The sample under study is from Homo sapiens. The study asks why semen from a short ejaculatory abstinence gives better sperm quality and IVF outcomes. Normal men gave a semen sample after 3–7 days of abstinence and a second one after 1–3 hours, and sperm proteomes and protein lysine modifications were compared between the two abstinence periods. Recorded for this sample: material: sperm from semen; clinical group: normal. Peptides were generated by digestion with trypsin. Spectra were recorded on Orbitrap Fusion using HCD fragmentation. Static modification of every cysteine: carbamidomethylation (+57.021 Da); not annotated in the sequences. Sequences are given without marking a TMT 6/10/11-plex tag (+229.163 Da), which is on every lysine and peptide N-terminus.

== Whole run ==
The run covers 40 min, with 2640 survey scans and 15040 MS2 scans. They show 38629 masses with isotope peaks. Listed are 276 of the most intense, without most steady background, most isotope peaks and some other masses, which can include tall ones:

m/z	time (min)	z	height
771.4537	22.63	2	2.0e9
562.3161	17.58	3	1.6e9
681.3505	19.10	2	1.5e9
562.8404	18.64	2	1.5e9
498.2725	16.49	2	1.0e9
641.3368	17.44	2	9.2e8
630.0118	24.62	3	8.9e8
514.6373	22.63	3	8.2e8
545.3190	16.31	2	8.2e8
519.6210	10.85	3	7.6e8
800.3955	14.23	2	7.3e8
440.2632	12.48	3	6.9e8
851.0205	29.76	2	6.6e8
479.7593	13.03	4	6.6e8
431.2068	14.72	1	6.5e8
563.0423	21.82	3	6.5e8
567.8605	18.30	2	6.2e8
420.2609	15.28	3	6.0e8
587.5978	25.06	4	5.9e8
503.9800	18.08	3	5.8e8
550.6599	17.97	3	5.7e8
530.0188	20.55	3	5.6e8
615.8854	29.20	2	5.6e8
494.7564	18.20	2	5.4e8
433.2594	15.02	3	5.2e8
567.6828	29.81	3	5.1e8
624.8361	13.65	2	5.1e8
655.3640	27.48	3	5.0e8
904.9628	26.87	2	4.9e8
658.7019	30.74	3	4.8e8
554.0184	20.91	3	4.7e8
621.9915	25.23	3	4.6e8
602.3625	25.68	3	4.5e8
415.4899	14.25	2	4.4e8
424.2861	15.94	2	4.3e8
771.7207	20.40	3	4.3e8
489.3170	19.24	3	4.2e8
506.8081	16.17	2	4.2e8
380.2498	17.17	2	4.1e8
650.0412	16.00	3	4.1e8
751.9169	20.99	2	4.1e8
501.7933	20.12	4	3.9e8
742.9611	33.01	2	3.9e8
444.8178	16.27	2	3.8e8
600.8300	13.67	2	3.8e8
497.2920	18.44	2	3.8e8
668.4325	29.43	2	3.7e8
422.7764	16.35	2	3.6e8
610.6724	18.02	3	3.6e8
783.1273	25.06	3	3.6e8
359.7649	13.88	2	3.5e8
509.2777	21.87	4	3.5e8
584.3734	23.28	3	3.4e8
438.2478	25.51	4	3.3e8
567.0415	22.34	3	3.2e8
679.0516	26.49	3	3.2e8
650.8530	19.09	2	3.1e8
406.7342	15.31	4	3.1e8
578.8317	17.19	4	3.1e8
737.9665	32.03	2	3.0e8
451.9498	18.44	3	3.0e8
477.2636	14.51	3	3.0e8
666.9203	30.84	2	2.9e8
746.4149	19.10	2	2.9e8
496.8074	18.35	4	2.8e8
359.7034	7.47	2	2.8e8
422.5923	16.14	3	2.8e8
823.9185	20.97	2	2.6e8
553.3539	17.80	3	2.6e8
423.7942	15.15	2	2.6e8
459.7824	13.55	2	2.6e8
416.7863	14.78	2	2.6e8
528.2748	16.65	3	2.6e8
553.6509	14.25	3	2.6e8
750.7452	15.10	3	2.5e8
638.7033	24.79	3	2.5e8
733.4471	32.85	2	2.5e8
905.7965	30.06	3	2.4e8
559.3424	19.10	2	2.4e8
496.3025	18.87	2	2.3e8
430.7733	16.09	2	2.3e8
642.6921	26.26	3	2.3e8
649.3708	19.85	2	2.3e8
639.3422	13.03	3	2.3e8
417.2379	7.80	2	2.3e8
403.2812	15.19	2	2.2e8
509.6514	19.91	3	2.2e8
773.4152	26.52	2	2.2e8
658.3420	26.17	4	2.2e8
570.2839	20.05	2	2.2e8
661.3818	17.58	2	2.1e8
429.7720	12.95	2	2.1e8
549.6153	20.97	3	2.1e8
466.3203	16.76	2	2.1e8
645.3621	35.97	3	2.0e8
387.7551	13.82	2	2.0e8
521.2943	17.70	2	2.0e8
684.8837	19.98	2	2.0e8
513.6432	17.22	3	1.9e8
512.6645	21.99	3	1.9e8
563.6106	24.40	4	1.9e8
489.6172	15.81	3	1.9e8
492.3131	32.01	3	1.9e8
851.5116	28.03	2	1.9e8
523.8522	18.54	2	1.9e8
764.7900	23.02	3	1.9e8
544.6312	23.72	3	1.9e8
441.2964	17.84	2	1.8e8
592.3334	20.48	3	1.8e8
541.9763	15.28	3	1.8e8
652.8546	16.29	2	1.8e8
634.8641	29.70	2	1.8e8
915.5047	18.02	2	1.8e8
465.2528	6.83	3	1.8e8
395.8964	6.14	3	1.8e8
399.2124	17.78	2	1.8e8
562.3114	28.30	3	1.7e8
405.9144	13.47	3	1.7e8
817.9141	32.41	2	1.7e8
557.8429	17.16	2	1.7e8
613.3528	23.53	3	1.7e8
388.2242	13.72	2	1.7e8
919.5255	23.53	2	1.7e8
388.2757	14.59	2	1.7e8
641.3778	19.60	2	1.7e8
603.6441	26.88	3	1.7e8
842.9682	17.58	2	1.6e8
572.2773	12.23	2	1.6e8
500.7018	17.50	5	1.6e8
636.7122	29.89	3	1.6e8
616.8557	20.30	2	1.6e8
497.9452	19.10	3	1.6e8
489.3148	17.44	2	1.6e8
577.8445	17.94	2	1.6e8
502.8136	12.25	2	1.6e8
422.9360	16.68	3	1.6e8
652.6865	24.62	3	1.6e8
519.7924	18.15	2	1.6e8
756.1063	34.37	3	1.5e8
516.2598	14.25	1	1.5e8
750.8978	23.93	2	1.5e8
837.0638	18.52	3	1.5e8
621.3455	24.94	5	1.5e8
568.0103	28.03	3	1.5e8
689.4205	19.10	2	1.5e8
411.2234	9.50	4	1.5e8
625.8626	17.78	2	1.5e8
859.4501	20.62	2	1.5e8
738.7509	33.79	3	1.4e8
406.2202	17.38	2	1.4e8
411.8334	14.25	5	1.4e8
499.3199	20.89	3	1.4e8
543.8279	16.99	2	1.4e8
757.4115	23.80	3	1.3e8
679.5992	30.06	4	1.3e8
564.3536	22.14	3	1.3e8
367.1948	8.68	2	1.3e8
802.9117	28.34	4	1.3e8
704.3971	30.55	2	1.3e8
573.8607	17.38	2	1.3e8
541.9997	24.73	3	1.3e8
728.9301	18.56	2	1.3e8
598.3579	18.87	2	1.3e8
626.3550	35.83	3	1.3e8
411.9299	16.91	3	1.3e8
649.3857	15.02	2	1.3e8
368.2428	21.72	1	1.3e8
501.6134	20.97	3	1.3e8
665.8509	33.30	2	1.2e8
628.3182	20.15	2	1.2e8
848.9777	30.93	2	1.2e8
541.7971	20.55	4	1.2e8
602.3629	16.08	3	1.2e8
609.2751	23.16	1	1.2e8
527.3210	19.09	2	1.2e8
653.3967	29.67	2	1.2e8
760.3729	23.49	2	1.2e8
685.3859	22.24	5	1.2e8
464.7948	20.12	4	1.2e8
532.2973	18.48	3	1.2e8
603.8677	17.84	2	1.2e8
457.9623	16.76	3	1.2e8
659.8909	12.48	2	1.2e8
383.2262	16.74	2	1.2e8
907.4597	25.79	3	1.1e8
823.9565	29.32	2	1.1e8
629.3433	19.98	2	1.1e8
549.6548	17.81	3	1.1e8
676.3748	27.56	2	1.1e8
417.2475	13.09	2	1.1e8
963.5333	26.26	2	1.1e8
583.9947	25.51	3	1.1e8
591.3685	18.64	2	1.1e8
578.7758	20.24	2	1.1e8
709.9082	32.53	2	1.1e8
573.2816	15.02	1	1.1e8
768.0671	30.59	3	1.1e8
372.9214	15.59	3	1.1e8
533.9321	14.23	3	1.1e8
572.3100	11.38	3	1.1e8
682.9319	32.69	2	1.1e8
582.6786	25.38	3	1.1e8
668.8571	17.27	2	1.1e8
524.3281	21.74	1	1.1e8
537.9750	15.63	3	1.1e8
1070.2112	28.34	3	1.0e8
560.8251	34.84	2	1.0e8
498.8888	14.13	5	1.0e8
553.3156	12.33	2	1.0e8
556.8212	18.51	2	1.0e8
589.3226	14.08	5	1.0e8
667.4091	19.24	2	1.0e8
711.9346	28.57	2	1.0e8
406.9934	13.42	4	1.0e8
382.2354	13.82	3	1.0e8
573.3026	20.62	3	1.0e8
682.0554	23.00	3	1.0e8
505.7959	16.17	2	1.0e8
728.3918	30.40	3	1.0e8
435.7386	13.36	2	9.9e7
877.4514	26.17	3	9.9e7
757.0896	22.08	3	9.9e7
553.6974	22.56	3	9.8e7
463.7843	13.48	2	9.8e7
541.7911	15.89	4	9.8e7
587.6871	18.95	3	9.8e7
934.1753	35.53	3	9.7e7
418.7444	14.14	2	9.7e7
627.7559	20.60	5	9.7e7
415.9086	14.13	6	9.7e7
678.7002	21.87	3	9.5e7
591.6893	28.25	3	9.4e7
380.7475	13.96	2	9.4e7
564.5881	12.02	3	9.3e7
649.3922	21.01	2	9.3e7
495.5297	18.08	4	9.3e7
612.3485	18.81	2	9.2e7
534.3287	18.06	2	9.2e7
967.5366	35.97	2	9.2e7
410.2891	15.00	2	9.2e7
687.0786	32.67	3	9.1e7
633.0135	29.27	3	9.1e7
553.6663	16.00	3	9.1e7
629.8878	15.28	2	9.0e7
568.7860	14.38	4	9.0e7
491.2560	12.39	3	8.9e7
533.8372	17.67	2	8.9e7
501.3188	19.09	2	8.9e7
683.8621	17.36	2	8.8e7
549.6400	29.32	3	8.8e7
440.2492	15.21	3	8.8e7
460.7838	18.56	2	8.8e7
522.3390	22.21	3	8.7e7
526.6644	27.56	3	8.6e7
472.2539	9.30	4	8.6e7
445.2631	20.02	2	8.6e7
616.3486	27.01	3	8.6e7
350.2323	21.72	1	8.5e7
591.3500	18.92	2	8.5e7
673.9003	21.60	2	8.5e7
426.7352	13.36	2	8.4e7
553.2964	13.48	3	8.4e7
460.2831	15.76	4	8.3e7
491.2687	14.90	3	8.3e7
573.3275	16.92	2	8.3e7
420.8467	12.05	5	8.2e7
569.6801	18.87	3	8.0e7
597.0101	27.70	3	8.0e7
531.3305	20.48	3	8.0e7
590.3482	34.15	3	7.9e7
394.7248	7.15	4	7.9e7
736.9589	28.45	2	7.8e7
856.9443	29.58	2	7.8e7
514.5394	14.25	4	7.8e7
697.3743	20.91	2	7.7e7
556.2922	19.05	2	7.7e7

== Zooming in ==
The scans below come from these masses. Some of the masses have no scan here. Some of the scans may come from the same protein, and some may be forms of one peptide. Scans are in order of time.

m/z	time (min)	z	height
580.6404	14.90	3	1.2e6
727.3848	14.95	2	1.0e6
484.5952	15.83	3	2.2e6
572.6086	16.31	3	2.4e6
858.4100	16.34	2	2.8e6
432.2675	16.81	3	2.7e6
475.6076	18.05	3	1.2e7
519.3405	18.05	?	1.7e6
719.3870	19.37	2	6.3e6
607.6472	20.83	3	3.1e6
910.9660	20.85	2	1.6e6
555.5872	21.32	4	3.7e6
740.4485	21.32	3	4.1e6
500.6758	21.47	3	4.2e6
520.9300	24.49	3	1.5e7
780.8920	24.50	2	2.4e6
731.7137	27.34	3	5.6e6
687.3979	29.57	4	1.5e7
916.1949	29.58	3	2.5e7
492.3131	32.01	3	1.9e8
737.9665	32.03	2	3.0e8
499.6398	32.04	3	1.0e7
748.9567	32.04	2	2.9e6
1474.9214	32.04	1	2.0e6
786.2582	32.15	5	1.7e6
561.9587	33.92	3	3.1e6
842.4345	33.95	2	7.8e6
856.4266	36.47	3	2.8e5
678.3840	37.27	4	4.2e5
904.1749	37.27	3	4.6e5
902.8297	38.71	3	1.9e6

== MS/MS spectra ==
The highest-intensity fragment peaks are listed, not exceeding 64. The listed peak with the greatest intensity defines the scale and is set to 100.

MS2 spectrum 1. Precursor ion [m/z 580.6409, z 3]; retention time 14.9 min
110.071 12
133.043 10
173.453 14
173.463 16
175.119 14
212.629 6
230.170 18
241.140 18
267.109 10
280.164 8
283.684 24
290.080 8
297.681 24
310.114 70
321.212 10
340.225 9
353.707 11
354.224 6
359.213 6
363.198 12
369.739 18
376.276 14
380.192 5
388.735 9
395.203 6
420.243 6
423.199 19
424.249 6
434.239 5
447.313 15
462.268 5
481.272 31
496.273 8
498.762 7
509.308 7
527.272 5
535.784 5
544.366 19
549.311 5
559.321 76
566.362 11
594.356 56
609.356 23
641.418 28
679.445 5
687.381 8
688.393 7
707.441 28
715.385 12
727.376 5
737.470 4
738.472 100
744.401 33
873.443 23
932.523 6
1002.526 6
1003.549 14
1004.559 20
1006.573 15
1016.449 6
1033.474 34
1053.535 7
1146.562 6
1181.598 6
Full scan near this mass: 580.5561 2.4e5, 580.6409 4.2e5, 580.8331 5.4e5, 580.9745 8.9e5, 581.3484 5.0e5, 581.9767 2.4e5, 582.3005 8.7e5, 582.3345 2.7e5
Peak identities:
175.119,y1 +R
363.198,y3 +TS
462.268,y4 +V
559.321,y5 +P
280.164,y5^2
687.381,y6 +Q
744.401,y7 +G
873.443,y8 +E
1033.474,y9 +C
1146.562,y10 +I
424.249,b2 +GH
212.629,b2^2
481.272,b3 +G
241.140,b3^2
594.356,b4 +L
297.681,b4^2
707.441,b5 +I
354.224,b5^2
434.239,b6^2 +C
498.762,b7^2 +E
1053.535,b8 +G
527.272,b8^2
1181.598,b9 +Q
1016.449,y9-NH3
566.362,a4
679.445,a5
290.080,int. CE
110.071,Imm-H
133.043,Imm-C(cam)
230.170,cleaved tag
Proposed peptides:
1) GHGLICEGQPVTSR | 0.99

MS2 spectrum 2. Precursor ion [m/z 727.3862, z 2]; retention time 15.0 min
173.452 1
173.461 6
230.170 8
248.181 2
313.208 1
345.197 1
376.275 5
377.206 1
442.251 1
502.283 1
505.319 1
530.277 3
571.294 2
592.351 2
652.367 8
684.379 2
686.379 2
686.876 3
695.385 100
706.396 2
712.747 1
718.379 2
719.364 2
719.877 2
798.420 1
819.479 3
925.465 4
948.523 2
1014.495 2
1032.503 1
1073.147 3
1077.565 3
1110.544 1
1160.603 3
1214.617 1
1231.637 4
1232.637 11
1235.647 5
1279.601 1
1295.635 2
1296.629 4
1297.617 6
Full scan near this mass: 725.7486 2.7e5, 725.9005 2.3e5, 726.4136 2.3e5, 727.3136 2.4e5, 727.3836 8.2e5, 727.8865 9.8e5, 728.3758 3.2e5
Peak identities:
376.275,y1 +K
505.319,y2 +E
592.351,y3 +S
706.396,y4 +N
819.479,y5 +L
948.523,y6 +E
1077.565,y7 +E
377.206,b1 +M[Oxidation]
530.277,y7-H2O^2
442.251,b2-CH4SO
571.294,b3-CH4SO
684.379,b4-CH4SO
798.420,b5-CH4SO
1014.495,b7-CH4SO
695.385,precursor-CH4SO^2
718.379,precursor-H2O^2
230.170,cleaved tag
Proposed peptides:
1) M[Oxidation]EELNSEK | 0.90

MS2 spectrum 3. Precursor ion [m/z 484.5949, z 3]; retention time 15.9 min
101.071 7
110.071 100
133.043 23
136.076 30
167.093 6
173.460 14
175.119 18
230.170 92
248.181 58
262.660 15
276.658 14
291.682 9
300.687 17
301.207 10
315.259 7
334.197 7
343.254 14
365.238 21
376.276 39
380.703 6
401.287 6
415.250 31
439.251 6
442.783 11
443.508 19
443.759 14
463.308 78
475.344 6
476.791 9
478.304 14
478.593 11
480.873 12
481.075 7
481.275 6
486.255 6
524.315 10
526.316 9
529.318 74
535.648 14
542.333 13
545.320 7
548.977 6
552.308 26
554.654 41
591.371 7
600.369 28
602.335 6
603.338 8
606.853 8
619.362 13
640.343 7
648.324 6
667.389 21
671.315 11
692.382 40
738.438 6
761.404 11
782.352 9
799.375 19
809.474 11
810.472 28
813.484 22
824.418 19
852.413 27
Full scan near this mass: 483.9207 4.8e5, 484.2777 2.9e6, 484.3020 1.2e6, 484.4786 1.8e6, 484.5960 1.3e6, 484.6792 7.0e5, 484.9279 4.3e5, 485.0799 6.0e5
Peak identities:
376.276,y1 +K
463.308,y2 +S
600.369,y3 +H
300.687,y3^2
380.703,y4^2 +C
301.207,b1 +A
529.318,b3 +LD
692.382,b4 +Y
852.413,b5 +C
291.682,y3-H2O^2
824.418,a5
478.593,precursor-H2O^3
110.071,Imm-H
133.043,Imm-C(cam)
136.076,Imm-Y
230.170,cleaved tag
Proposed peptides:
1) ALDYCHSK | 0.99

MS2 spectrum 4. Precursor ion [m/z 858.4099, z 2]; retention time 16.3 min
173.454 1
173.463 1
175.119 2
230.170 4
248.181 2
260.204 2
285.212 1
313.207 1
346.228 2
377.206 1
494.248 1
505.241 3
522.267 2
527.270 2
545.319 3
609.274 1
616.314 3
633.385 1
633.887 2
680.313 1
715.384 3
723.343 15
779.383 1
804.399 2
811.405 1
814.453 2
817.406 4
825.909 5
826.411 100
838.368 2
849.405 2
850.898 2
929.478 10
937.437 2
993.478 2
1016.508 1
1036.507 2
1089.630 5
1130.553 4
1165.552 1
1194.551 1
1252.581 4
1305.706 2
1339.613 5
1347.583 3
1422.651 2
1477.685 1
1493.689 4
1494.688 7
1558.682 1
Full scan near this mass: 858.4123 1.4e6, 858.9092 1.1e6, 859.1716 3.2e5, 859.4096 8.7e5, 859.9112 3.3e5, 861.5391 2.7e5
Peak identities:
175.119,y1 +R
522.267,y4 +PYS
723.343,y6 +SN
838.368,y7 +D
937.437,y8 +V
1036.507,y9 +V
1165.552,y10 +E
1252.581,y11 +S
1339.613,y12 +S
377.206,b1 +M[Oxidation]
680.313,b4 +SSE
779.383,b5 +V
993.478,b7 +VD
1194.551,b9 +SN
505.241,y4-NH3
616.314,b4-CH4SO
715.384,b5-CH4SO
814.453,b6-CH4SO
929.478,b7-CH4SO
1016.508,b8-CH4SO
1130.553,b9-CH4SO
826.411,precursor-CH4SO^2
849.405,precursor-H2O^2
230.170,cleaved tag
Proposed peptides:
1) M[Oxidation]SSEVVDSNPYSR | 0.99

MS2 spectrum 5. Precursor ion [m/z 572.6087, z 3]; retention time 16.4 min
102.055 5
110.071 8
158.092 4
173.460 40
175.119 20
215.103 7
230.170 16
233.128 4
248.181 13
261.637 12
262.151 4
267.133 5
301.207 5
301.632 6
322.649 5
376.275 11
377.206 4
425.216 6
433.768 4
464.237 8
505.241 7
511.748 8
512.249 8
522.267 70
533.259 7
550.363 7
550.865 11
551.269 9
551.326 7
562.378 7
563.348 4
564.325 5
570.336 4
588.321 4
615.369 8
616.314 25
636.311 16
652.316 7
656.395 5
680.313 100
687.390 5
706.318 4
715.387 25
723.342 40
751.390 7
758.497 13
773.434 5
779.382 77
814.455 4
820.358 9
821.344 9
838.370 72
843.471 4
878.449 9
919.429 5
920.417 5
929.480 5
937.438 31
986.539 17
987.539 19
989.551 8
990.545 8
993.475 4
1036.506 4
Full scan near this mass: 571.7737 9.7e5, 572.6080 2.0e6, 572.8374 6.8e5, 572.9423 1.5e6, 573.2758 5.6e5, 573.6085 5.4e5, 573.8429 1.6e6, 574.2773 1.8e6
The same neutral mass as scan 4, at another charge and at about the same time. Shared peaks include that scan's b5, b7, y1, y4, y6, y7, y8 and y9.
Peak identities:
175.119,y1 +R
262.151,y2 +S
425.216,y3 +Y
522.267,y4 +P
261.637,y4^2
636.311,y5 +N
723.342,y6 +S
838.370,y7 +D
937.438,y8 +V
1036.506,y9 +V
377.206,b1 +M[Oxidation]
464.237,b2 +S
551.269,b3 +S
680.313,b4 +E
779.382,b5 +V
878.449,b6 +V
993.475,b7 +D
158.092,y1-NH3
505.241,y4-NH3
706.318,y6-NH3
820.358,y7-H2O
821.344,y7-NH3
919.429,y8-H2O
920.417,y8-NH3
533.259,b3-H2O
616.314,b4-CH4SO
715.387,b5-CH4SO
814.455,b6-CH4SO
929.480,b7-CH4SO
652.316,a4
751.390,a5
215.103,int. VD
102.055,Imm-E
230.170,cleaved tag
Proposed peptides:
1) M[Oxidation]SSEVVDSNPYSR | 0.99

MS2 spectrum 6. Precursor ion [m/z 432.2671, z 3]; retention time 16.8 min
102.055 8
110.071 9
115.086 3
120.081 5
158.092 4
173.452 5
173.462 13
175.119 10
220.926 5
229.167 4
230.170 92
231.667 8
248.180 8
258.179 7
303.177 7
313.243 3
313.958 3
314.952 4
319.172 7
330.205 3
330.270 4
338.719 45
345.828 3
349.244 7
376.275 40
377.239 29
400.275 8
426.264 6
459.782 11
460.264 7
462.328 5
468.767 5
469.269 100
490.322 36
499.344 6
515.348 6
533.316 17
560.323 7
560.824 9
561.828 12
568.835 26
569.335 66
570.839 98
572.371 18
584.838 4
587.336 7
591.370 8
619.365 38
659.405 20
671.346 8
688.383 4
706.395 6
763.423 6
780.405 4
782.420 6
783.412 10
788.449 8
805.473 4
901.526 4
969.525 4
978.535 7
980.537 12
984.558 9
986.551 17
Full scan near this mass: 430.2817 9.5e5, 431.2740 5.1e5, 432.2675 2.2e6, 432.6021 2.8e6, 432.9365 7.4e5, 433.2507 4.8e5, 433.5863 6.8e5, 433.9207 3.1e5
Peak identities:
376.275,y1 +K
338.719,y4^2 +SGR
805.473,y5 +E
459.782,y6^2 +I
377.239,b1 +F
490.322,b2 +I
619.365,b3 +E
706.395,b4 +S
763.423,b5 +G
460.264,b6^2 +R
515.348,y2-NH3
258.179,y2-NH3^2
572.371,y3-NH3
659.405,y4-NH3
330.205,y4-NH3^2
788.449,y5-NH3
688.383,b4-H2O
349.244,a1
462.328,a2
591.370,a3
426.264,precursor-H2O^3
102.055,Imm-E
120.081,Imm-F
230.170,cleaved tag
Proposed peptides:
1) FIESGRK | 0.99

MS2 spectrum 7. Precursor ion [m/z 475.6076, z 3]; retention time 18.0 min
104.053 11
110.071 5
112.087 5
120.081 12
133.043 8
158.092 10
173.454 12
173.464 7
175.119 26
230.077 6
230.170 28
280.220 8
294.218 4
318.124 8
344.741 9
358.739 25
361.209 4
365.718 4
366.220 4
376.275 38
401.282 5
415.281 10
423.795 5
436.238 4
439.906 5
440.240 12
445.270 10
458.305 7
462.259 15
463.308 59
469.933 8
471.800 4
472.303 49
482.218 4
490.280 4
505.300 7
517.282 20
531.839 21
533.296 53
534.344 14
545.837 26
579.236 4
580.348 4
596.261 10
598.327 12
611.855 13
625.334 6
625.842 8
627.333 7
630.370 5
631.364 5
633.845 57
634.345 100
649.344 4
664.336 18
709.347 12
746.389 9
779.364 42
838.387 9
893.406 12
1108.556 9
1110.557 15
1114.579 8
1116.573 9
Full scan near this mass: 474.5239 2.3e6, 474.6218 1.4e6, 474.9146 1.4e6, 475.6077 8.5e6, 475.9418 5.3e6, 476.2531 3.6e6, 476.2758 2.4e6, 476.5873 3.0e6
Peak identities:
175.119,y1 +R
482.218,y3 +FC
596.261,y4 +N
709.347,y5 +I
838.387,y6 +E
294.218,b1^2 +K
358.739,b2^2 +E
415.281,b3^2 +I
472.303,b4^2 +N
545.837,b5^2 +F
158.092,y1-NH3
318.124,y2-NH3
579.236,y4-NH3
469.933,precursor-NH3^3
112.087,Imm-R-NH3
120.081,Imm-F
133.043,Imm-C(cam)
230.170,cleaved tag
Proposed peptides:
1) KEINFCR | 0.99
Another precursor seems to contribute: MTAMDNASK, 3+, precursor 476.25. Ions: y1 376.275, b2 462.259, y2 463.308, b3 533.296, y3 534.344, b4 664.336, b5 779.364, b6 893.406

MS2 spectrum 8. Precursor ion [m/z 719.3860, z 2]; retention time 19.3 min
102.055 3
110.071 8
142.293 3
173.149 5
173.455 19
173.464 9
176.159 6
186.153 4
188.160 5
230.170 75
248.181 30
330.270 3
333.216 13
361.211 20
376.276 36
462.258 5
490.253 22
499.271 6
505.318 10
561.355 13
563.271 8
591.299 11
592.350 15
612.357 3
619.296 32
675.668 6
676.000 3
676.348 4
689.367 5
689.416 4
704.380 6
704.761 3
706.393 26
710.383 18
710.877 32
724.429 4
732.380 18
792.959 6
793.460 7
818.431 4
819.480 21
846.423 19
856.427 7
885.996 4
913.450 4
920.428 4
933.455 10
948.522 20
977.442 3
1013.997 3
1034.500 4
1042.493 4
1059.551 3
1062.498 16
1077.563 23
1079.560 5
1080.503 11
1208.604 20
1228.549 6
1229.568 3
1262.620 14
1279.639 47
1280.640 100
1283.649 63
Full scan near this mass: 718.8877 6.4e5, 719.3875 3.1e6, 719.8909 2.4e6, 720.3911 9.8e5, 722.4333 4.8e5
Against scan 2, the neutral mass is about 16.00 Da lighter. Recurring here: scan 2's y1, y2, y3, y4, y5, y6 and y7. Moved by the same mass: scan 2's b1 to 361.211.
Peak identities:
376.276,y1 +K
505.318,y2 +E
592.350,y3 +S
706.393,y4 +N
819.480,y5 +L
948.522,y6 +E
1077.563,y7 +E
361.211,b1 +M
490.253,b2 +E
619.296,b3 +E
732.380,b4 +L
846.423,b5 +N
933.455,b6 +S
1062.498,b7 +E
689.367,y4-NH3
1059.551,y7-H2O
333.216,a1
462.258,a2
591.299,a3
704.380,a4
818.431,a5
1034.500,a7
710.383,precursor-H2O^2
710.877,precursor-NH3^2
102.055,Imm-E
230.170,cleaved tag
Proposed peptides:
1) MEELNSEK | 0.99

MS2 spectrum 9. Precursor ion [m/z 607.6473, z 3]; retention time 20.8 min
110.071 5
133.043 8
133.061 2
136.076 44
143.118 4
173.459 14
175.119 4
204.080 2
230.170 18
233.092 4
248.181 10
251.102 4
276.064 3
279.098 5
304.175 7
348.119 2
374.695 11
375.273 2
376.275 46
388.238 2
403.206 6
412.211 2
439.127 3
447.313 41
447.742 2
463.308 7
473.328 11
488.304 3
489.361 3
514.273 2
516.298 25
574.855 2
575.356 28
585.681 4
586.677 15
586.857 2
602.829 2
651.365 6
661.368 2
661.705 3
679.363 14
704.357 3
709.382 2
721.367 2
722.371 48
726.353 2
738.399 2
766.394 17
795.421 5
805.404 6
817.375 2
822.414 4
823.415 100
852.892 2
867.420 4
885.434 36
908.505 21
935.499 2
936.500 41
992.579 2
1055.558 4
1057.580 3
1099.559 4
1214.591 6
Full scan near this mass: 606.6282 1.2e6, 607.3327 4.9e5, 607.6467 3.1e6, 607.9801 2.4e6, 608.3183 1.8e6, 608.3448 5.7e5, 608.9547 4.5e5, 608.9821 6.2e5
Peak identities:
376.275,y1 +K
447.313,y2 +A
304.175,y3^2 +C
722.371,y4 +D
885.434,y5 +Y
388.238,b2 +TG
516.298,b3 +Q
679.363,b4 +Y
766.394,b5 +S
823.415,b6 +G
936.500,b7 +I
1099.559,b8 +Y
1214.591,b9 +D
704.357,y4-H2O
867.420,y5-H2O
805.404,b6-H2O
488.304,a3
651.365,a4
738.399,a5
795.421,a6
908.505,a7
233.092,int. YS-H2O
251.102,int. YS
276.064,int. DC
279.098,int. YD
439.127,int. YDC
133.043,Imm-C(cam)
136.076,Imm-Y
230.170,cleaved tag
Proposed peptides:
1) TGQYSGIYDCAK | 0.99

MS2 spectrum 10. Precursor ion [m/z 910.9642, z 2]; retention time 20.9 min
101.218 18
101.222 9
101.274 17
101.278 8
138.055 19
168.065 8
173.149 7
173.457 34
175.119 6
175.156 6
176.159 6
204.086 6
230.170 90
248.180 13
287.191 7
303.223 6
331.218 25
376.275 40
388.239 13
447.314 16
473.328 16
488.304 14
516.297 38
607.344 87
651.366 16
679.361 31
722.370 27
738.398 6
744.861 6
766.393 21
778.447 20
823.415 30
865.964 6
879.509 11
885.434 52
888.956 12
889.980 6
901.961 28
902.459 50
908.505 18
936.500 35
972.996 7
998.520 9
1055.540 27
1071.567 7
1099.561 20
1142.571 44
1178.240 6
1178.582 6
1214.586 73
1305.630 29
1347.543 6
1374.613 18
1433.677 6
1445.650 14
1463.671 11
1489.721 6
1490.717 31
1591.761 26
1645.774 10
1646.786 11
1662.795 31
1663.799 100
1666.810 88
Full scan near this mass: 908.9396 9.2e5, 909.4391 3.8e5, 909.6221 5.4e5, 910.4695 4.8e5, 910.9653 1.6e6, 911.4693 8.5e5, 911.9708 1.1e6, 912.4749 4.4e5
The same neutral mass as scan 9, at another charge and at about the same time. Recurring here: that scan's b6, b7, b8, b9, y1, y2, y4 and y5.
Peak identities:
376.275,y1 +K
447.314,y2 +A
607.344,y3 +C
722.370,y4 +D
885.434,y5 +Y
998.520,y6 +I
1055.540,y7 +G
1142.571,y8 +S
1305.630,y9 +Y
1490.717,y11 +GQ
331.218,b1 +T
388.239,b2 +G
516.297,b3 +Q
679.361,b4 +Y
766.393,b5 +S
823.415,b6 +G
936.500,b7 +I
1099.561,b8 +Y
1214.586,b9 +D
1374.613,b10 +C
1445.650,b11 +A
303.223,a1
488.304,a3
651.366,a4
738.398,a5
908.505,a7
1071.567,a8
901.961,precursor-H2O^2
902.459,precursor-NH3^2
230.170,cleaved tag
Proposed peptides:
1) TGQYSGIYDCAK | 0.99

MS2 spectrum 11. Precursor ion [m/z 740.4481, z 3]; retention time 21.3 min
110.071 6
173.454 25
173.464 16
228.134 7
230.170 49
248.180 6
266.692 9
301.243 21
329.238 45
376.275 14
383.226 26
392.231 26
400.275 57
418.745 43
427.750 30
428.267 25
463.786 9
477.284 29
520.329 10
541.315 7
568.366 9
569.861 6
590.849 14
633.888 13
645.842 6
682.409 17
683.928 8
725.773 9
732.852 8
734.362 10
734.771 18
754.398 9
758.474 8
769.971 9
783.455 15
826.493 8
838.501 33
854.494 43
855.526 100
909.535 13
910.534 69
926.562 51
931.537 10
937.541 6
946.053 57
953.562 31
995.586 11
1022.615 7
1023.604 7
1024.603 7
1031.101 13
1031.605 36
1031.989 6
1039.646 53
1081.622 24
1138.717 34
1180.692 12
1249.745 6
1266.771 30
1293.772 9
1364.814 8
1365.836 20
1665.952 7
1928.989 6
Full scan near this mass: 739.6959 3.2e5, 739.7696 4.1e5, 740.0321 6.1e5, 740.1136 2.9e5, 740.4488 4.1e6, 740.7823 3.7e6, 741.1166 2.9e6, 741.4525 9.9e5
Peak identities:
376.275,y1 +K
266.692,y2^2 +R
758.474,y4 +PE
855.526,y5 +P
428.267,y5^2
926.562,y6 +A
463.786,y6^2
1039.646,y7 +I
520.329,y7^2
1138.717,y8 +V
569.861,y8^2
1266.771,y9 +Q
633.888,y9^2
1365.836,y10 +V
826.493,y13^2 +NTA
910.534,y15^2 +PA
946.053,y16^2 +A
329.238,b1 +V
400.275,b2 +A
568.366,b4 +PA
682.409,b5 +N
783.455,b6 +T
854.494,b7 +A
953.562,b8 +V
1081.622,b9 +Q
1180.692,b10 +V
1293.772,b11 +I
1364.814,b12 +A
838.501,y5-NH3
909.535,y6-NH3
1022.615,y7-NH3
1249.745,y9-NH3
937.541,y16-NH3^2
301.243,a1
734.771,precursor-NH3^3
228.134,int. VQ
230.170,cleaved tag
Proposed peptides:
1) VAPANTAVQVIAPPERK | 0.99

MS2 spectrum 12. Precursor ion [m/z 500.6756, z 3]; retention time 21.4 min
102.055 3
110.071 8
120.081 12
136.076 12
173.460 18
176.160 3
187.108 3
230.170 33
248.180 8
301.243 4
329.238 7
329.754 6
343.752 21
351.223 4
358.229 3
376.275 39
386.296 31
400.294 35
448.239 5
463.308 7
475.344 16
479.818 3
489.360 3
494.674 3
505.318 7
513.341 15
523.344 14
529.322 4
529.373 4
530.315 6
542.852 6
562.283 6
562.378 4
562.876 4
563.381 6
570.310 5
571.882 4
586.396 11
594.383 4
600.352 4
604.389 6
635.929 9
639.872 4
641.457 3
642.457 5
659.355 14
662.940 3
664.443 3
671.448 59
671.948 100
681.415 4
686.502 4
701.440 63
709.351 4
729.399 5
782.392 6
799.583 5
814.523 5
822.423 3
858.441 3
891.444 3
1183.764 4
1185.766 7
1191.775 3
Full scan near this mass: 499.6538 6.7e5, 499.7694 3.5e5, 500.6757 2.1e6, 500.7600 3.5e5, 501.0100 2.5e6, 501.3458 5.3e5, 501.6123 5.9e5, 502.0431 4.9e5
Peak identities:
376.275,y1 +K
475.344,y2 +V
604.389,y3 +E
701.440,y4 +P
351.223,y4^2
814.523,y5 +I
586.396,y6^2 +K
329.238,b1 +V
686.502,b2 +K
343.752,b2^2
799.583,b3 +I
400.294,b3^2
513.341,b5^2 +PE
562.876,b6^2 +V
301.243,a1
494.674,precursor-H2O^3
102.055,Imm-E
230.170,cleaved tag
Proposed peptides:
1) VKIPEVK | 0.99
Another precursor seems to contribute: QTAEYSAFK, 3+, precursor 501.61. Ions: y2 523.344, b3 530.315, y3 594.383, b4 659.355, y4 681.415, b5 822.423

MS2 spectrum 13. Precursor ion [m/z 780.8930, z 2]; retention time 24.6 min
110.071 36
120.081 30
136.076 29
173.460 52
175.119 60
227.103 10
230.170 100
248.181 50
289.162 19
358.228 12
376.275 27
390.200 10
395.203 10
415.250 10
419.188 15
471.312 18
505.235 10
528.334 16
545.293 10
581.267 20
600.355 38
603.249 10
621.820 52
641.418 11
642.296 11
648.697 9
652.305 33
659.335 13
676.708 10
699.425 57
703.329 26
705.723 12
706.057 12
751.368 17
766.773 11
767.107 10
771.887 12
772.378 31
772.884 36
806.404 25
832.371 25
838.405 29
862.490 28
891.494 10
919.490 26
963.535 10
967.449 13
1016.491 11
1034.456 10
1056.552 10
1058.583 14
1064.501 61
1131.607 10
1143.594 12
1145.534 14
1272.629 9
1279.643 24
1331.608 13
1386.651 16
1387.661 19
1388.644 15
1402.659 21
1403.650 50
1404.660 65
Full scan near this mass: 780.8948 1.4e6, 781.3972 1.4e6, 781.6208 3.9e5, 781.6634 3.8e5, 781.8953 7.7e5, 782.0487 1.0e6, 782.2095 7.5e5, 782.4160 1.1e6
Peak identities:
175.119,y1 +R
289.162,y2 +N
505.235,y4 +SE
642.296,y5 +H
1016.491,y8 +NFI
1145.534,y9 +E
545.293,b2 +WE
659.335,b3 +N
806.404,b4 +F
919.490,b5 +I
1056.552,b6 +H
1272.629,b8 +SE
891.494,a5
771.887,precursor-H2O^2
772.378,precursor-NH3^2
110.071,Imm-H
120.081,Imm-F
230.170,cleaved tag
772.884,precursor-NH3^2 isotope
Proposed peptides:
1) WENFIHSENR | 0.99

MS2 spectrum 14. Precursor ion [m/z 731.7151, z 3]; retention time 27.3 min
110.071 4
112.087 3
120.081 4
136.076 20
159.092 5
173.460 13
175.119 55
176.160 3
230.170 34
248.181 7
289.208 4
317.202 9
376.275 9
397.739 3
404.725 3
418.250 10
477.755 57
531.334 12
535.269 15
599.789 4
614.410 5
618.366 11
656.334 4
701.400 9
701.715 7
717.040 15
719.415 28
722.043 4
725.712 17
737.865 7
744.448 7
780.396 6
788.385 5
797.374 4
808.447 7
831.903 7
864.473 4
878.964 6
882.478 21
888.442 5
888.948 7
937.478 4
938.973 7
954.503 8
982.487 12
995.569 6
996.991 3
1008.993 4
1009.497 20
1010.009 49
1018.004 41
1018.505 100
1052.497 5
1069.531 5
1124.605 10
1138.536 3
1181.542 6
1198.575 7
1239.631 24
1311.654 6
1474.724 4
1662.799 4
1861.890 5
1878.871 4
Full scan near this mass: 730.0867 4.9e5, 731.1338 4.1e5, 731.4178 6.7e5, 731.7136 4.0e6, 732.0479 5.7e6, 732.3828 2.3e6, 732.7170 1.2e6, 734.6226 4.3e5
Peak identities:
175.119,y1 +R
397.739,y4^2 +KFD
954.503,y5 +C
477.755,y5^2
1069.531,y6 +D
535.269,y6^2
1198.575,y7 +E
599.789,y7^2
1311.654,y8 +L
656.334,y8^2
1474.724,y9 +Y
737.865,y9^2
788.385,y10^2 +T
1662.799,y11 +S
831.903,y11^2
888.442,y12^2 +L
938.973,y13^2 +T
317.202,b1 +S
418.250,b2 +T
531.334,b3 +L
618.366,b4 +S
719.415,b5 +T
882.478,b6 +Y
995.569,b7 +L
1124.605,b8 +E
1239.631,b9 +D
878.964,b11^2 +CK
1010.009,b13^2 +FD
937.478,y5-NH3
1052.497,y6-NH3
1181.542,y7-NH3
701.400,b5-H2O
864.473,b6-H2O
289.208,a1
725.712,precursor-H2O^3
780.396,int. DCKF
112.087,Imm-R-NH3
120.081,Imm-F
136.076,Imm-Y
230.170,cleaved tag
888.948,y12^2 isotope
Proposed peptides:
1) STLSTYLEDCKFDR | 0.99

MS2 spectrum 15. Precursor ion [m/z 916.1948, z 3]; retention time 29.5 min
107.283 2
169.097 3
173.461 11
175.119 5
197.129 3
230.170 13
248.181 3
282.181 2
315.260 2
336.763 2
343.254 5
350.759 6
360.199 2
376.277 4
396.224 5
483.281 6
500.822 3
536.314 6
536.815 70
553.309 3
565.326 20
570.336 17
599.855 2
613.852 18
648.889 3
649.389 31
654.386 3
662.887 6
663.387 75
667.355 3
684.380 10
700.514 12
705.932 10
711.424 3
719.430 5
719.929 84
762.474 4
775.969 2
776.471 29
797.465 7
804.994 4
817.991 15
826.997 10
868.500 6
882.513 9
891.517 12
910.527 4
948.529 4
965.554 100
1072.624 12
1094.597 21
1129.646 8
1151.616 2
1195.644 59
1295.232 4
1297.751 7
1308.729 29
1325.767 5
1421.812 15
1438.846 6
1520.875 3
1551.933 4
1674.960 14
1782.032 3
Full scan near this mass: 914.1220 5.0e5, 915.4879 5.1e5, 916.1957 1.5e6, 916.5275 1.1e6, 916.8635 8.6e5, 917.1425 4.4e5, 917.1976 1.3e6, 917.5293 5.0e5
Peak identities:
175.119,y1 +R
360.199,y3 +AN
570.336,y5 +PL
684.380,y6 +N
797.465,y7 +L
868.500,y8 +A
965.554,y9 +P
483.281,y9^2
1094.597,y10 +E
1195.644,y11 +T
1308.729,y12 +I
1421.812,y13 +L
1520.875,y14 +V
1674.960,y16 +GP
343.254,b1 +L
700.514,b2 +K
350.759,b2^2
1072.624,b5 +PCD
536.815,b5^2
1129.646,b6 +G
565.326,b6^2
613.852,b7^2 +P
1325.767,b8 +V
663.387,b8^2
1438.846,b9 +L
719.929,b9^2
1551.933,b10 +I
776.471,b10^2
826.997,b11^2 +T
1782.032,b12 +E
891.517,b12^2
553.309,y5-NH3
667.355,y6-NH3
948.529,y9-NH3
654.386,b8-H2O^2
817.991,b11-H2O^2
882.513,b12-H2O^2
315.260,a1
910.527,precursor-NH3^3
169.097,int. PA
197.129,int. PV
282.181,int. PAL
396.224,int. PALN
230.170,cleaved tag
Proposed peptides:
1) LKPCDGPVLITEPALNPLANR | 0.99

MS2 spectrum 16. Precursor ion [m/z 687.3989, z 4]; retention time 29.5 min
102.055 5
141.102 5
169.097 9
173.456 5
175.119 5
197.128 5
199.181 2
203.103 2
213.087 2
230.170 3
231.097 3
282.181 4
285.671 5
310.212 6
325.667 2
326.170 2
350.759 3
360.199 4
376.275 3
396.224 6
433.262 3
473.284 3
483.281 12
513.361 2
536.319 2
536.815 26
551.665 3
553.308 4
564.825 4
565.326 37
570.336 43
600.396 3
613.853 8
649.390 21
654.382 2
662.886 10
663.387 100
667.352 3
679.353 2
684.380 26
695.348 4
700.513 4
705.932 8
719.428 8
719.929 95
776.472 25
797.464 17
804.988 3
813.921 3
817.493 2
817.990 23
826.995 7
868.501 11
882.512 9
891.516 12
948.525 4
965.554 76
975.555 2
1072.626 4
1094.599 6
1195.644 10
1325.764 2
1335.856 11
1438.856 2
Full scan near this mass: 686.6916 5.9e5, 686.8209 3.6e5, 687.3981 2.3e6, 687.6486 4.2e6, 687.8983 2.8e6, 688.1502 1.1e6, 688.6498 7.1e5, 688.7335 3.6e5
The same neutral mass as scan 15, at another charge and at about the same time. The peaks in common include scan 15's y5, y6, y7, y8, y9, y9^2, y10 and y11.
Peak identities:
175.119,y1 +R
360.199,y3 +AN
473.284,y4 +L
570.336,y5 +P
285.671,y5^2
684.380,y6 +N
797.464,y7 +L
868.501,y8 +A
965.554,y9 +P
483.281,y9^2
1094.599,y10 +E
1195.644,y11 +T
700.513,b2 +LK
350.759,b2^2
1072.626,b5 +PCD
536.815,b5^2
565.326,b6^2 +G
613.853,b7^2 +P
1325.764,b8 +V
663.387,b8^2
1438.856,b9 +L
719.929,b9^2
776.472,b10^2 +I
826.995,b11^2 +T
891.516,b12^2 +E
975.555,b14^2 +PA
553.308,y5-NH3
667.352,y6-NH3
948.525,y9-NH3
654.382,b8-H2O^2
817.990,b11-H2O^2
882.512,b12-H2O^2
141.102,int. PA-CO
169.097,int. PA
197.128,int. PV
203.103,int. TE-CO
213.087,int. TE-H2O
231.097,int. TE
282.181,int. PAL
310.212,int. PVL
396.224,int. PALN
102.055,Imm-E
230.170,cleaved tag
Proposed peptides:
1) LKPCDGPVLITEPALNPLANR | 0.99

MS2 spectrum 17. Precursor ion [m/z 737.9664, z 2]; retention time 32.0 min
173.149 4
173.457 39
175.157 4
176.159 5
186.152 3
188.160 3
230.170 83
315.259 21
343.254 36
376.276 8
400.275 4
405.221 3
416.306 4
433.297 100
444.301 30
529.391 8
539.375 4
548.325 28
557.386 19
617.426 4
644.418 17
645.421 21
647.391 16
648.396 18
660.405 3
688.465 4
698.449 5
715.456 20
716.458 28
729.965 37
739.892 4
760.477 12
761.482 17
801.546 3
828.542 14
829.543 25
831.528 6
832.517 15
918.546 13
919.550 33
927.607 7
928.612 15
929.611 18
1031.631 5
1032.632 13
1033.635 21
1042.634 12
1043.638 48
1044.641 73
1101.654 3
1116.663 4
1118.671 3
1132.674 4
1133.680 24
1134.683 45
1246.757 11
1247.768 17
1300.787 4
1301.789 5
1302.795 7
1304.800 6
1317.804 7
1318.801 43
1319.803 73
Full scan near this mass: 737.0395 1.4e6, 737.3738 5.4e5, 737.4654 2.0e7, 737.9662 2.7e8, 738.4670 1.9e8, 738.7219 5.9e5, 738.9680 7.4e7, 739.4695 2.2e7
Peak identities:
376.276,y1 +K
433.297,y2 +G
548.325,y3 +D
647.391,y4 +V
760.477,y5 +L
918.546,y7 +SA
1031.631,y8 +L
1132.674,y9 +T
343.254,b1 +L
444.301,b2 +T
557.386,b3 +L
644.418,b4 +S
715.456,b5 +A
828.542,b6 +L
927.607,b7 +V
1042.634,b8 +D
539.375,b3-H2O
315.259,a1
416.306,a2
529.391,a3
230.170,cleaved tag
Proposed peptides:
1) LTLSALVDGK | 0.99

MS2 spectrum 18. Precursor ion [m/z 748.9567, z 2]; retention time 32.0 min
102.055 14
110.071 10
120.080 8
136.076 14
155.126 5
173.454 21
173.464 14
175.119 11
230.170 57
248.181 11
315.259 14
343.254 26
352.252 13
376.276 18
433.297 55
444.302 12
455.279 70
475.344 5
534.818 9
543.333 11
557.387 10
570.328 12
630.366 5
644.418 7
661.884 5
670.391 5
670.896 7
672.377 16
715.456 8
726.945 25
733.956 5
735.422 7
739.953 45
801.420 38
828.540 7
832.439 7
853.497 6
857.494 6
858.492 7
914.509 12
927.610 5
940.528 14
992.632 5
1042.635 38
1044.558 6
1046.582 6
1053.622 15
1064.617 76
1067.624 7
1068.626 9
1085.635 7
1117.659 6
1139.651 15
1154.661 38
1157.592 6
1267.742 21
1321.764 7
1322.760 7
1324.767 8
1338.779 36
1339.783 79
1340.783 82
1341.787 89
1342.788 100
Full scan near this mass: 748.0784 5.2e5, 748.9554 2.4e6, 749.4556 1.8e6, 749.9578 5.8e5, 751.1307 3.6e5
Against scan 17, the neutral mass is about 21.98 Da heavier. The peaks in common include that scan's b2, b3, b4, b5, b6, b7, y1 and y2. Shifted by that mass: that scan's b8 to 1064.617, y7 to 940.528, y8 to 1053.622, y9 to 1154.661.
Peak identities:
376.276,y1 +K
433.297,y2 +G
853.497,y6
940.528,y7 +S
1053.622,y8 +L
1154.661,y9 +T
343.254,b1 +L
444.302,b2 +T
557.387,b3 +L
644.418,b4 +S
715.456,b5 +A
828.540,b6 +L
927.610,b7 +V
1064.617,b8 +D[Cation:Na]
315.259,a1
739.953,precursor-H2O^2
230.170,cleaved tag
Proposed peptides:
1) LTLSALVDGK with a sodium ion in place of a proton (+21.982 Da); the site is not settled | 0.90

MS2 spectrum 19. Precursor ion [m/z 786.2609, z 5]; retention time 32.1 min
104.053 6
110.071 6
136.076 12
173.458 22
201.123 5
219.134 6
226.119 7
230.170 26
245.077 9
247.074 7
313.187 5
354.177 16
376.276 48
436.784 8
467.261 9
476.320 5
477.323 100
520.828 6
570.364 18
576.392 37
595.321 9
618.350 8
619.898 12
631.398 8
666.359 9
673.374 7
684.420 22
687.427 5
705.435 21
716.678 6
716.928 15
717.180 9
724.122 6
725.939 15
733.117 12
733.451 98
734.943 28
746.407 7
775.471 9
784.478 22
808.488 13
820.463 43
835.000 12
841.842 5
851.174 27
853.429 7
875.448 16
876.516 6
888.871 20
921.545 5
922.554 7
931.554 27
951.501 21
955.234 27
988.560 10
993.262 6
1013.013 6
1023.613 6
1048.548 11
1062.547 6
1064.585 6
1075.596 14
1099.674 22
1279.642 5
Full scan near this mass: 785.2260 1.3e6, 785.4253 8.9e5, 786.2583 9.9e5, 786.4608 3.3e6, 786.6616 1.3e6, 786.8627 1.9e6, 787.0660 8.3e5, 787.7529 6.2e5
Peak identities:
376.276,y1 +K
477.323,y2 +T
576.392,y3 +V
705.435,y4 +E
820.463,y5 +D
951.501,y6 +M
1064.585,y7 +L
436.784,b4^2
520.828,b6^2 +PA
570.364,b7^2 +V
619.898,b8^2 +V
684.420,b9^2 +E
734.943,b10^2 +T
784.478,b11^2 +V
835.000,b12^2 +T
1099.674,b15^2 +TAK
733.451,b15^3
808.488,b17^3 +PQ
851.174,b18^3 +Q
888.871,b19^3 +I
931.554,b20^3 +Q
955.234,b21^3 +A
687.427,y4-H2O
725.939,b10-H2O^2
775.471,b11-H2O^2
876.516,b13-H2O^2
201.123,int. TV
226.119,int. PQ
245.077,int. DE
247.074,int. MD
313.187,int. IQA
354.177,int. PQQ
467.261,int. PQQI
595.321,int. PQQIQ
631.398,int. TTAK
666.359,int. PQQIQA
104.053,Imm-M
230.170,cleaved tag
Proposed peptides:
1) TSPKPAVVETVTTAKPQQIQALMDEVTK | 0.99

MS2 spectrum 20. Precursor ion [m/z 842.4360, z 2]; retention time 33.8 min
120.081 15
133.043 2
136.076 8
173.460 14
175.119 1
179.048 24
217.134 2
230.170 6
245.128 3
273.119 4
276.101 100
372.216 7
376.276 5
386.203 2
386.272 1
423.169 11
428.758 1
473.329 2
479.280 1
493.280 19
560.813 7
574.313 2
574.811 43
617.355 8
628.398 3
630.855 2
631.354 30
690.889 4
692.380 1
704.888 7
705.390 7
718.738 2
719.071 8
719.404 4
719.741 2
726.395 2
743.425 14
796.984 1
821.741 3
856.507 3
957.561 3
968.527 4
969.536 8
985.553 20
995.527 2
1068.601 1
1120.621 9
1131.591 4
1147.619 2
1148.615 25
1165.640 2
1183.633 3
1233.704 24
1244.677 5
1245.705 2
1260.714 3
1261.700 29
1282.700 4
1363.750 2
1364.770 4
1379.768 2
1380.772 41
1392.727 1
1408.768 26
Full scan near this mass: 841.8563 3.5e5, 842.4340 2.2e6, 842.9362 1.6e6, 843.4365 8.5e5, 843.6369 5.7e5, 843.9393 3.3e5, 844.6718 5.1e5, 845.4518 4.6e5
Peak identities:
179.048,y1 +C
276.101,y2 +P
423.169,y3 +F
386.272,b1 +R
628.398,b3 +LE
743.425,b4 +D
856.507,b5 +L
428.758,b5^2
985.553,b6 +E
493.280,b6^2
1148.615,b7 +Y
574.811,b7^2
1261.700,b8 +L
631.354,b8^2
1408.768,b9 +F
704.888,b9^2
726.395,b4-NH3
968.527,b6-NH3
1131.591,b7-NH3
1244.677,b8-NH3
957.561,a6
1120.621,a7
1233.704,a8
1380.772,a9
217.134,int. FP-CO
245.128,int. FP
120.081,Imm-F
133.043,Imm-C(cam)
136.076,Imm-Y
230.170,cleaved tag
705.390,b9^2 isotope
Proposed peptides:
1) RLEDLEYLFPC | 0.99

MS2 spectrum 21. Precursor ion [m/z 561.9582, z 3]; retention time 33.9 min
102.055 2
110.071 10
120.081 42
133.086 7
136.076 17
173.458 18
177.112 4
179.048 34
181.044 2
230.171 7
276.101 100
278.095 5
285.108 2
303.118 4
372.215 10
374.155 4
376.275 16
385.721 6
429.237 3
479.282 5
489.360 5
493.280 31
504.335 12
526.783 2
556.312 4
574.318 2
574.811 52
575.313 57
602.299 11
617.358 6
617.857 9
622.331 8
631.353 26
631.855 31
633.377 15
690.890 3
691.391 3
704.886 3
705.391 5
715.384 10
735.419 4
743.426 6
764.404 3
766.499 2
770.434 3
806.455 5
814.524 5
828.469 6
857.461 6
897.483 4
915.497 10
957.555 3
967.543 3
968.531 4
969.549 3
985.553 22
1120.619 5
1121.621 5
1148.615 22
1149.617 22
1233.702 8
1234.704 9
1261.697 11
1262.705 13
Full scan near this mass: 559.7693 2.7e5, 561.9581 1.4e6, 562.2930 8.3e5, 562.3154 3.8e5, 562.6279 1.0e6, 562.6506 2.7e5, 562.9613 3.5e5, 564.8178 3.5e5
The same neutral mass as scan 20, at another charge and at about the same time. Shared peaks include that scan's b6^2, b7, b7^2, b8, b8^2, b9^2, y1 and y2.
Peak identities:
179.048,y1 +C
276.101,y2 +P
743.426,b4
372.215,b4^2
985.553,b6 +LE
493.280,b6^2
1148.615,b7 +Y
574.811,b7^2
1261.697,b8 +L
631.353,b8^2
704.886,b9^2 +F
967.543,b6-H2O
968.531,b6-NH3
957.555,a6
1120.619,a7
1233.702,a8
102.055,Imm-E
120.081,Imm-F
136.076,Imm-Y
230.171,cleaved tag
575.313,b7^2 isotope
631.855,b8^2 isotope
1121.621,a7 isotope
1149.617,b7 isotope
1234.704,a8 isotope
1262.705,b8 isotope
Proposed peptides:
1) RLEDLEYLFPC | 0.99

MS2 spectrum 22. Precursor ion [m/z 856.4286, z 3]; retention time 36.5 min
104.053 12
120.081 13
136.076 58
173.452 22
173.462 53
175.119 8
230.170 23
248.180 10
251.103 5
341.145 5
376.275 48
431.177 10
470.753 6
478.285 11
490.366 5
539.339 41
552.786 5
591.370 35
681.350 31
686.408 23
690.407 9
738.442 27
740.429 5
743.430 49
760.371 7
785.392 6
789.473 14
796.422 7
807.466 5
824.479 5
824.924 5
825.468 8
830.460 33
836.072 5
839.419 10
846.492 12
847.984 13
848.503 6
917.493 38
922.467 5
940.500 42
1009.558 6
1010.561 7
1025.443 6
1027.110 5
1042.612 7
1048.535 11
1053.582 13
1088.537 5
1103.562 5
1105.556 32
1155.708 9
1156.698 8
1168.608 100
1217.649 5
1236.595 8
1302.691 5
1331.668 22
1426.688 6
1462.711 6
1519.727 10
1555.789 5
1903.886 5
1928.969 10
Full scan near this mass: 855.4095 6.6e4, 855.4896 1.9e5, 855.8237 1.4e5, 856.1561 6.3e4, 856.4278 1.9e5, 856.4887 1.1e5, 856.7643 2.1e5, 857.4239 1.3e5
Peak identities:
376.275,y1 +K
539.339,y2 +Y
686.408,y3 +F
743.430,y4 +G
830.460,y5 +S
917.493,y6 +S
1048.535,y7 +M
1105.556,y8 +G
1236.595,y9 +M
478.285,b2 +TF
591.370,b3 +I
738.442,b4 +F
825.468,b5 +S
940.500,b6 +D
1053.582,b7 +L
1168.608,b8 +D
1331.668,b9 +Y
1462.711,b10 +M
1519.727,b11 +G
1088.537,y8-NH3
807.466,b5-H2O
431.177,int. SDLD
104.053,Imm-M
120.081,Imm-F
136.076,Imm-Y
230.170,cleaved tag
Proposed peptides:
1) TFIFSDLDYMGMSSGFYK | 0.99

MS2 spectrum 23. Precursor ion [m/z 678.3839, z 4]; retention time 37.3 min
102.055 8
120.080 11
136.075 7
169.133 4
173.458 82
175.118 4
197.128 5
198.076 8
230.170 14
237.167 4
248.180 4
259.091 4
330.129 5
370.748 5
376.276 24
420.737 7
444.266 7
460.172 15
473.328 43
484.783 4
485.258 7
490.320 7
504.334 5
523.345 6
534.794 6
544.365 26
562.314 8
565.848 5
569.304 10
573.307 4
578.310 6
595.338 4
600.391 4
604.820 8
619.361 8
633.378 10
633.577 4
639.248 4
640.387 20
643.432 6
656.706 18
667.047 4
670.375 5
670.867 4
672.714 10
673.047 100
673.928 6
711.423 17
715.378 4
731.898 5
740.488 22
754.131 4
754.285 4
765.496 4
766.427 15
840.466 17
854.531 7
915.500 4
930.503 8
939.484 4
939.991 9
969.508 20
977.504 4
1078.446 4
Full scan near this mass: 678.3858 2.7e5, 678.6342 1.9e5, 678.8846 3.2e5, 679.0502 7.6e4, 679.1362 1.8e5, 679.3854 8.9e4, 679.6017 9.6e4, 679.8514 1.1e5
Peak identities:
376.276,y1 +K
473.328,y2 +P
237.167,y2^2
544.365,y3 +A
643.432,y4 +V
740.488,y5 +P
370.748,y5^2
854.531,y6 +N
444.266,b2 +DV
640.387,b4 +PV
711.423,b5 +A
840.466,b6 +E
969.508,b7 +E
330.129,int. AEE
102.055,Imm-E
120.080,Imm-F
230.170,cleaved tag
Proposed peptides:
1) DVPVAEEVSALFAGELNPVAPK | 0.99

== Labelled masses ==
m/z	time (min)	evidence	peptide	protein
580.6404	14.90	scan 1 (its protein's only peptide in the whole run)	GHGLICEGQPVTSR	FGGY (rests on one peptide)
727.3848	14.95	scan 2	M[Oxidation]EELNSEK	AGL
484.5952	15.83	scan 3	ALDYCHSK	CSNK2A2
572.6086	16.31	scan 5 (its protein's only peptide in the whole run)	M[Oxidation]SSEVVDSNPYSR	UBA5 (rests on one peptide)
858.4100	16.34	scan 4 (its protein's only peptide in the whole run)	M[Oxidation]SSEVVDSNPYSR	UBA5 (rests on one peptide)
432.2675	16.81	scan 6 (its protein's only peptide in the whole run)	FIESGRK	LFNG (or a close relative) (rests on one peptide)
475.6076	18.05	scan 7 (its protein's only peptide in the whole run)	KEINFCR	NUBP1 (rests on one peptide)
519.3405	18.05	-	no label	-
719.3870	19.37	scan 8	MEELNSEK	AGL
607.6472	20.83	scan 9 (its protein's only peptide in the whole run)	TGQYSGIYDCAK	SLC25A24 (rests on one peptide)
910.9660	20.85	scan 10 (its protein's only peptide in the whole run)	TGQYSGIYDCAK	SLC25A24 (rests on one peptide)
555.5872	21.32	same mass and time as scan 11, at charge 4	VAPANTAVQVIAPPERK	ACTRT3
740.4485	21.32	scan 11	VAPANTAVQVIAPPERK	ACTRT3
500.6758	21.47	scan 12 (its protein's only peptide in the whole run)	VKIPEVK	WNK4 (or a close relative) (rests on one peptide)
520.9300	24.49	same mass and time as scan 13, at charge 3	WENFIHSENR	CSNK2A2
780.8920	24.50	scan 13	WENFIHSENR	CSNK2A2
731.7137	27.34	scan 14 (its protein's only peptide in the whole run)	STLSTYLEDCKFDR	COMMD3 (rests on one peptide)
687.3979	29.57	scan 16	LKPCDGPVLITEPALNPLANR	ACTRT3
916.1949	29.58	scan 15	LKPCDGPVLITEPALNPLANR	ACTRT3
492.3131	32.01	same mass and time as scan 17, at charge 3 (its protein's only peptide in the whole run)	LTLSALVDGK	VDAC2 (rests on one peptide)
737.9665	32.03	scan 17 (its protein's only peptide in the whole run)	LTLSALVDGK	VDAC2 (rests on one peptide)
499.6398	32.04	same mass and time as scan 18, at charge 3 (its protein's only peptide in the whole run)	LTLSALVDGK and a sodium ion in place of a proton (+21.982 Da), position not fixed by the fragments	VDAC2 (rests on one peptide)
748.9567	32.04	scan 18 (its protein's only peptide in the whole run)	LTLSALVDGK with a sodium ion in place of a proton (+21.982 Da); the site is not settled	VDAC2 (rests on one peptide)
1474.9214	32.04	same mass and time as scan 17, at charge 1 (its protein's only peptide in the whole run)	LTLSALVDGK	VDAC2 (rests on one peptide)
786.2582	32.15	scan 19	TSPKPAVVETVTTAKPQQIQALMDEVTK	MARS1
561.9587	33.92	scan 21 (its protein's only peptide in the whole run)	RLEDLEYLFPC	FNDC8 (rests on one peptide)
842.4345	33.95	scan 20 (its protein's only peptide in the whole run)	RLEDLEYLFPC	FNDC8 (rests on one peptide)
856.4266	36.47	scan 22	TFIFSDLDYMGMSSGFYK	WARS1
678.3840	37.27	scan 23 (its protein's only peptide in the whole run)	DVPVAEEVSALFAGELNPVAPK	AP3D1 (rests on one peptide)
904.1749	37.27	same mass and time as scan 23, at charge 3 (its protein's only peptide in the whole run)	DVPVAEEVSALFAGELNPVAPK	AP3D1 (rests on one peptide)
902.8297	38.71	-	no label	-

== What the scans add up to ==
- Scans 3 and 13: 2 peptides of Casein kinase II subunit alpha' (CSNK2A2, P19784). These scans cover residues 144-151 and 282-291 of its 350 residues.
- Scans 11, 15 and 16: 2 peptides of Actin-related protein T3 (ACTRT3, Q9BYD9). These scans cover residues 95-115 and 317-333 of its 372 residues.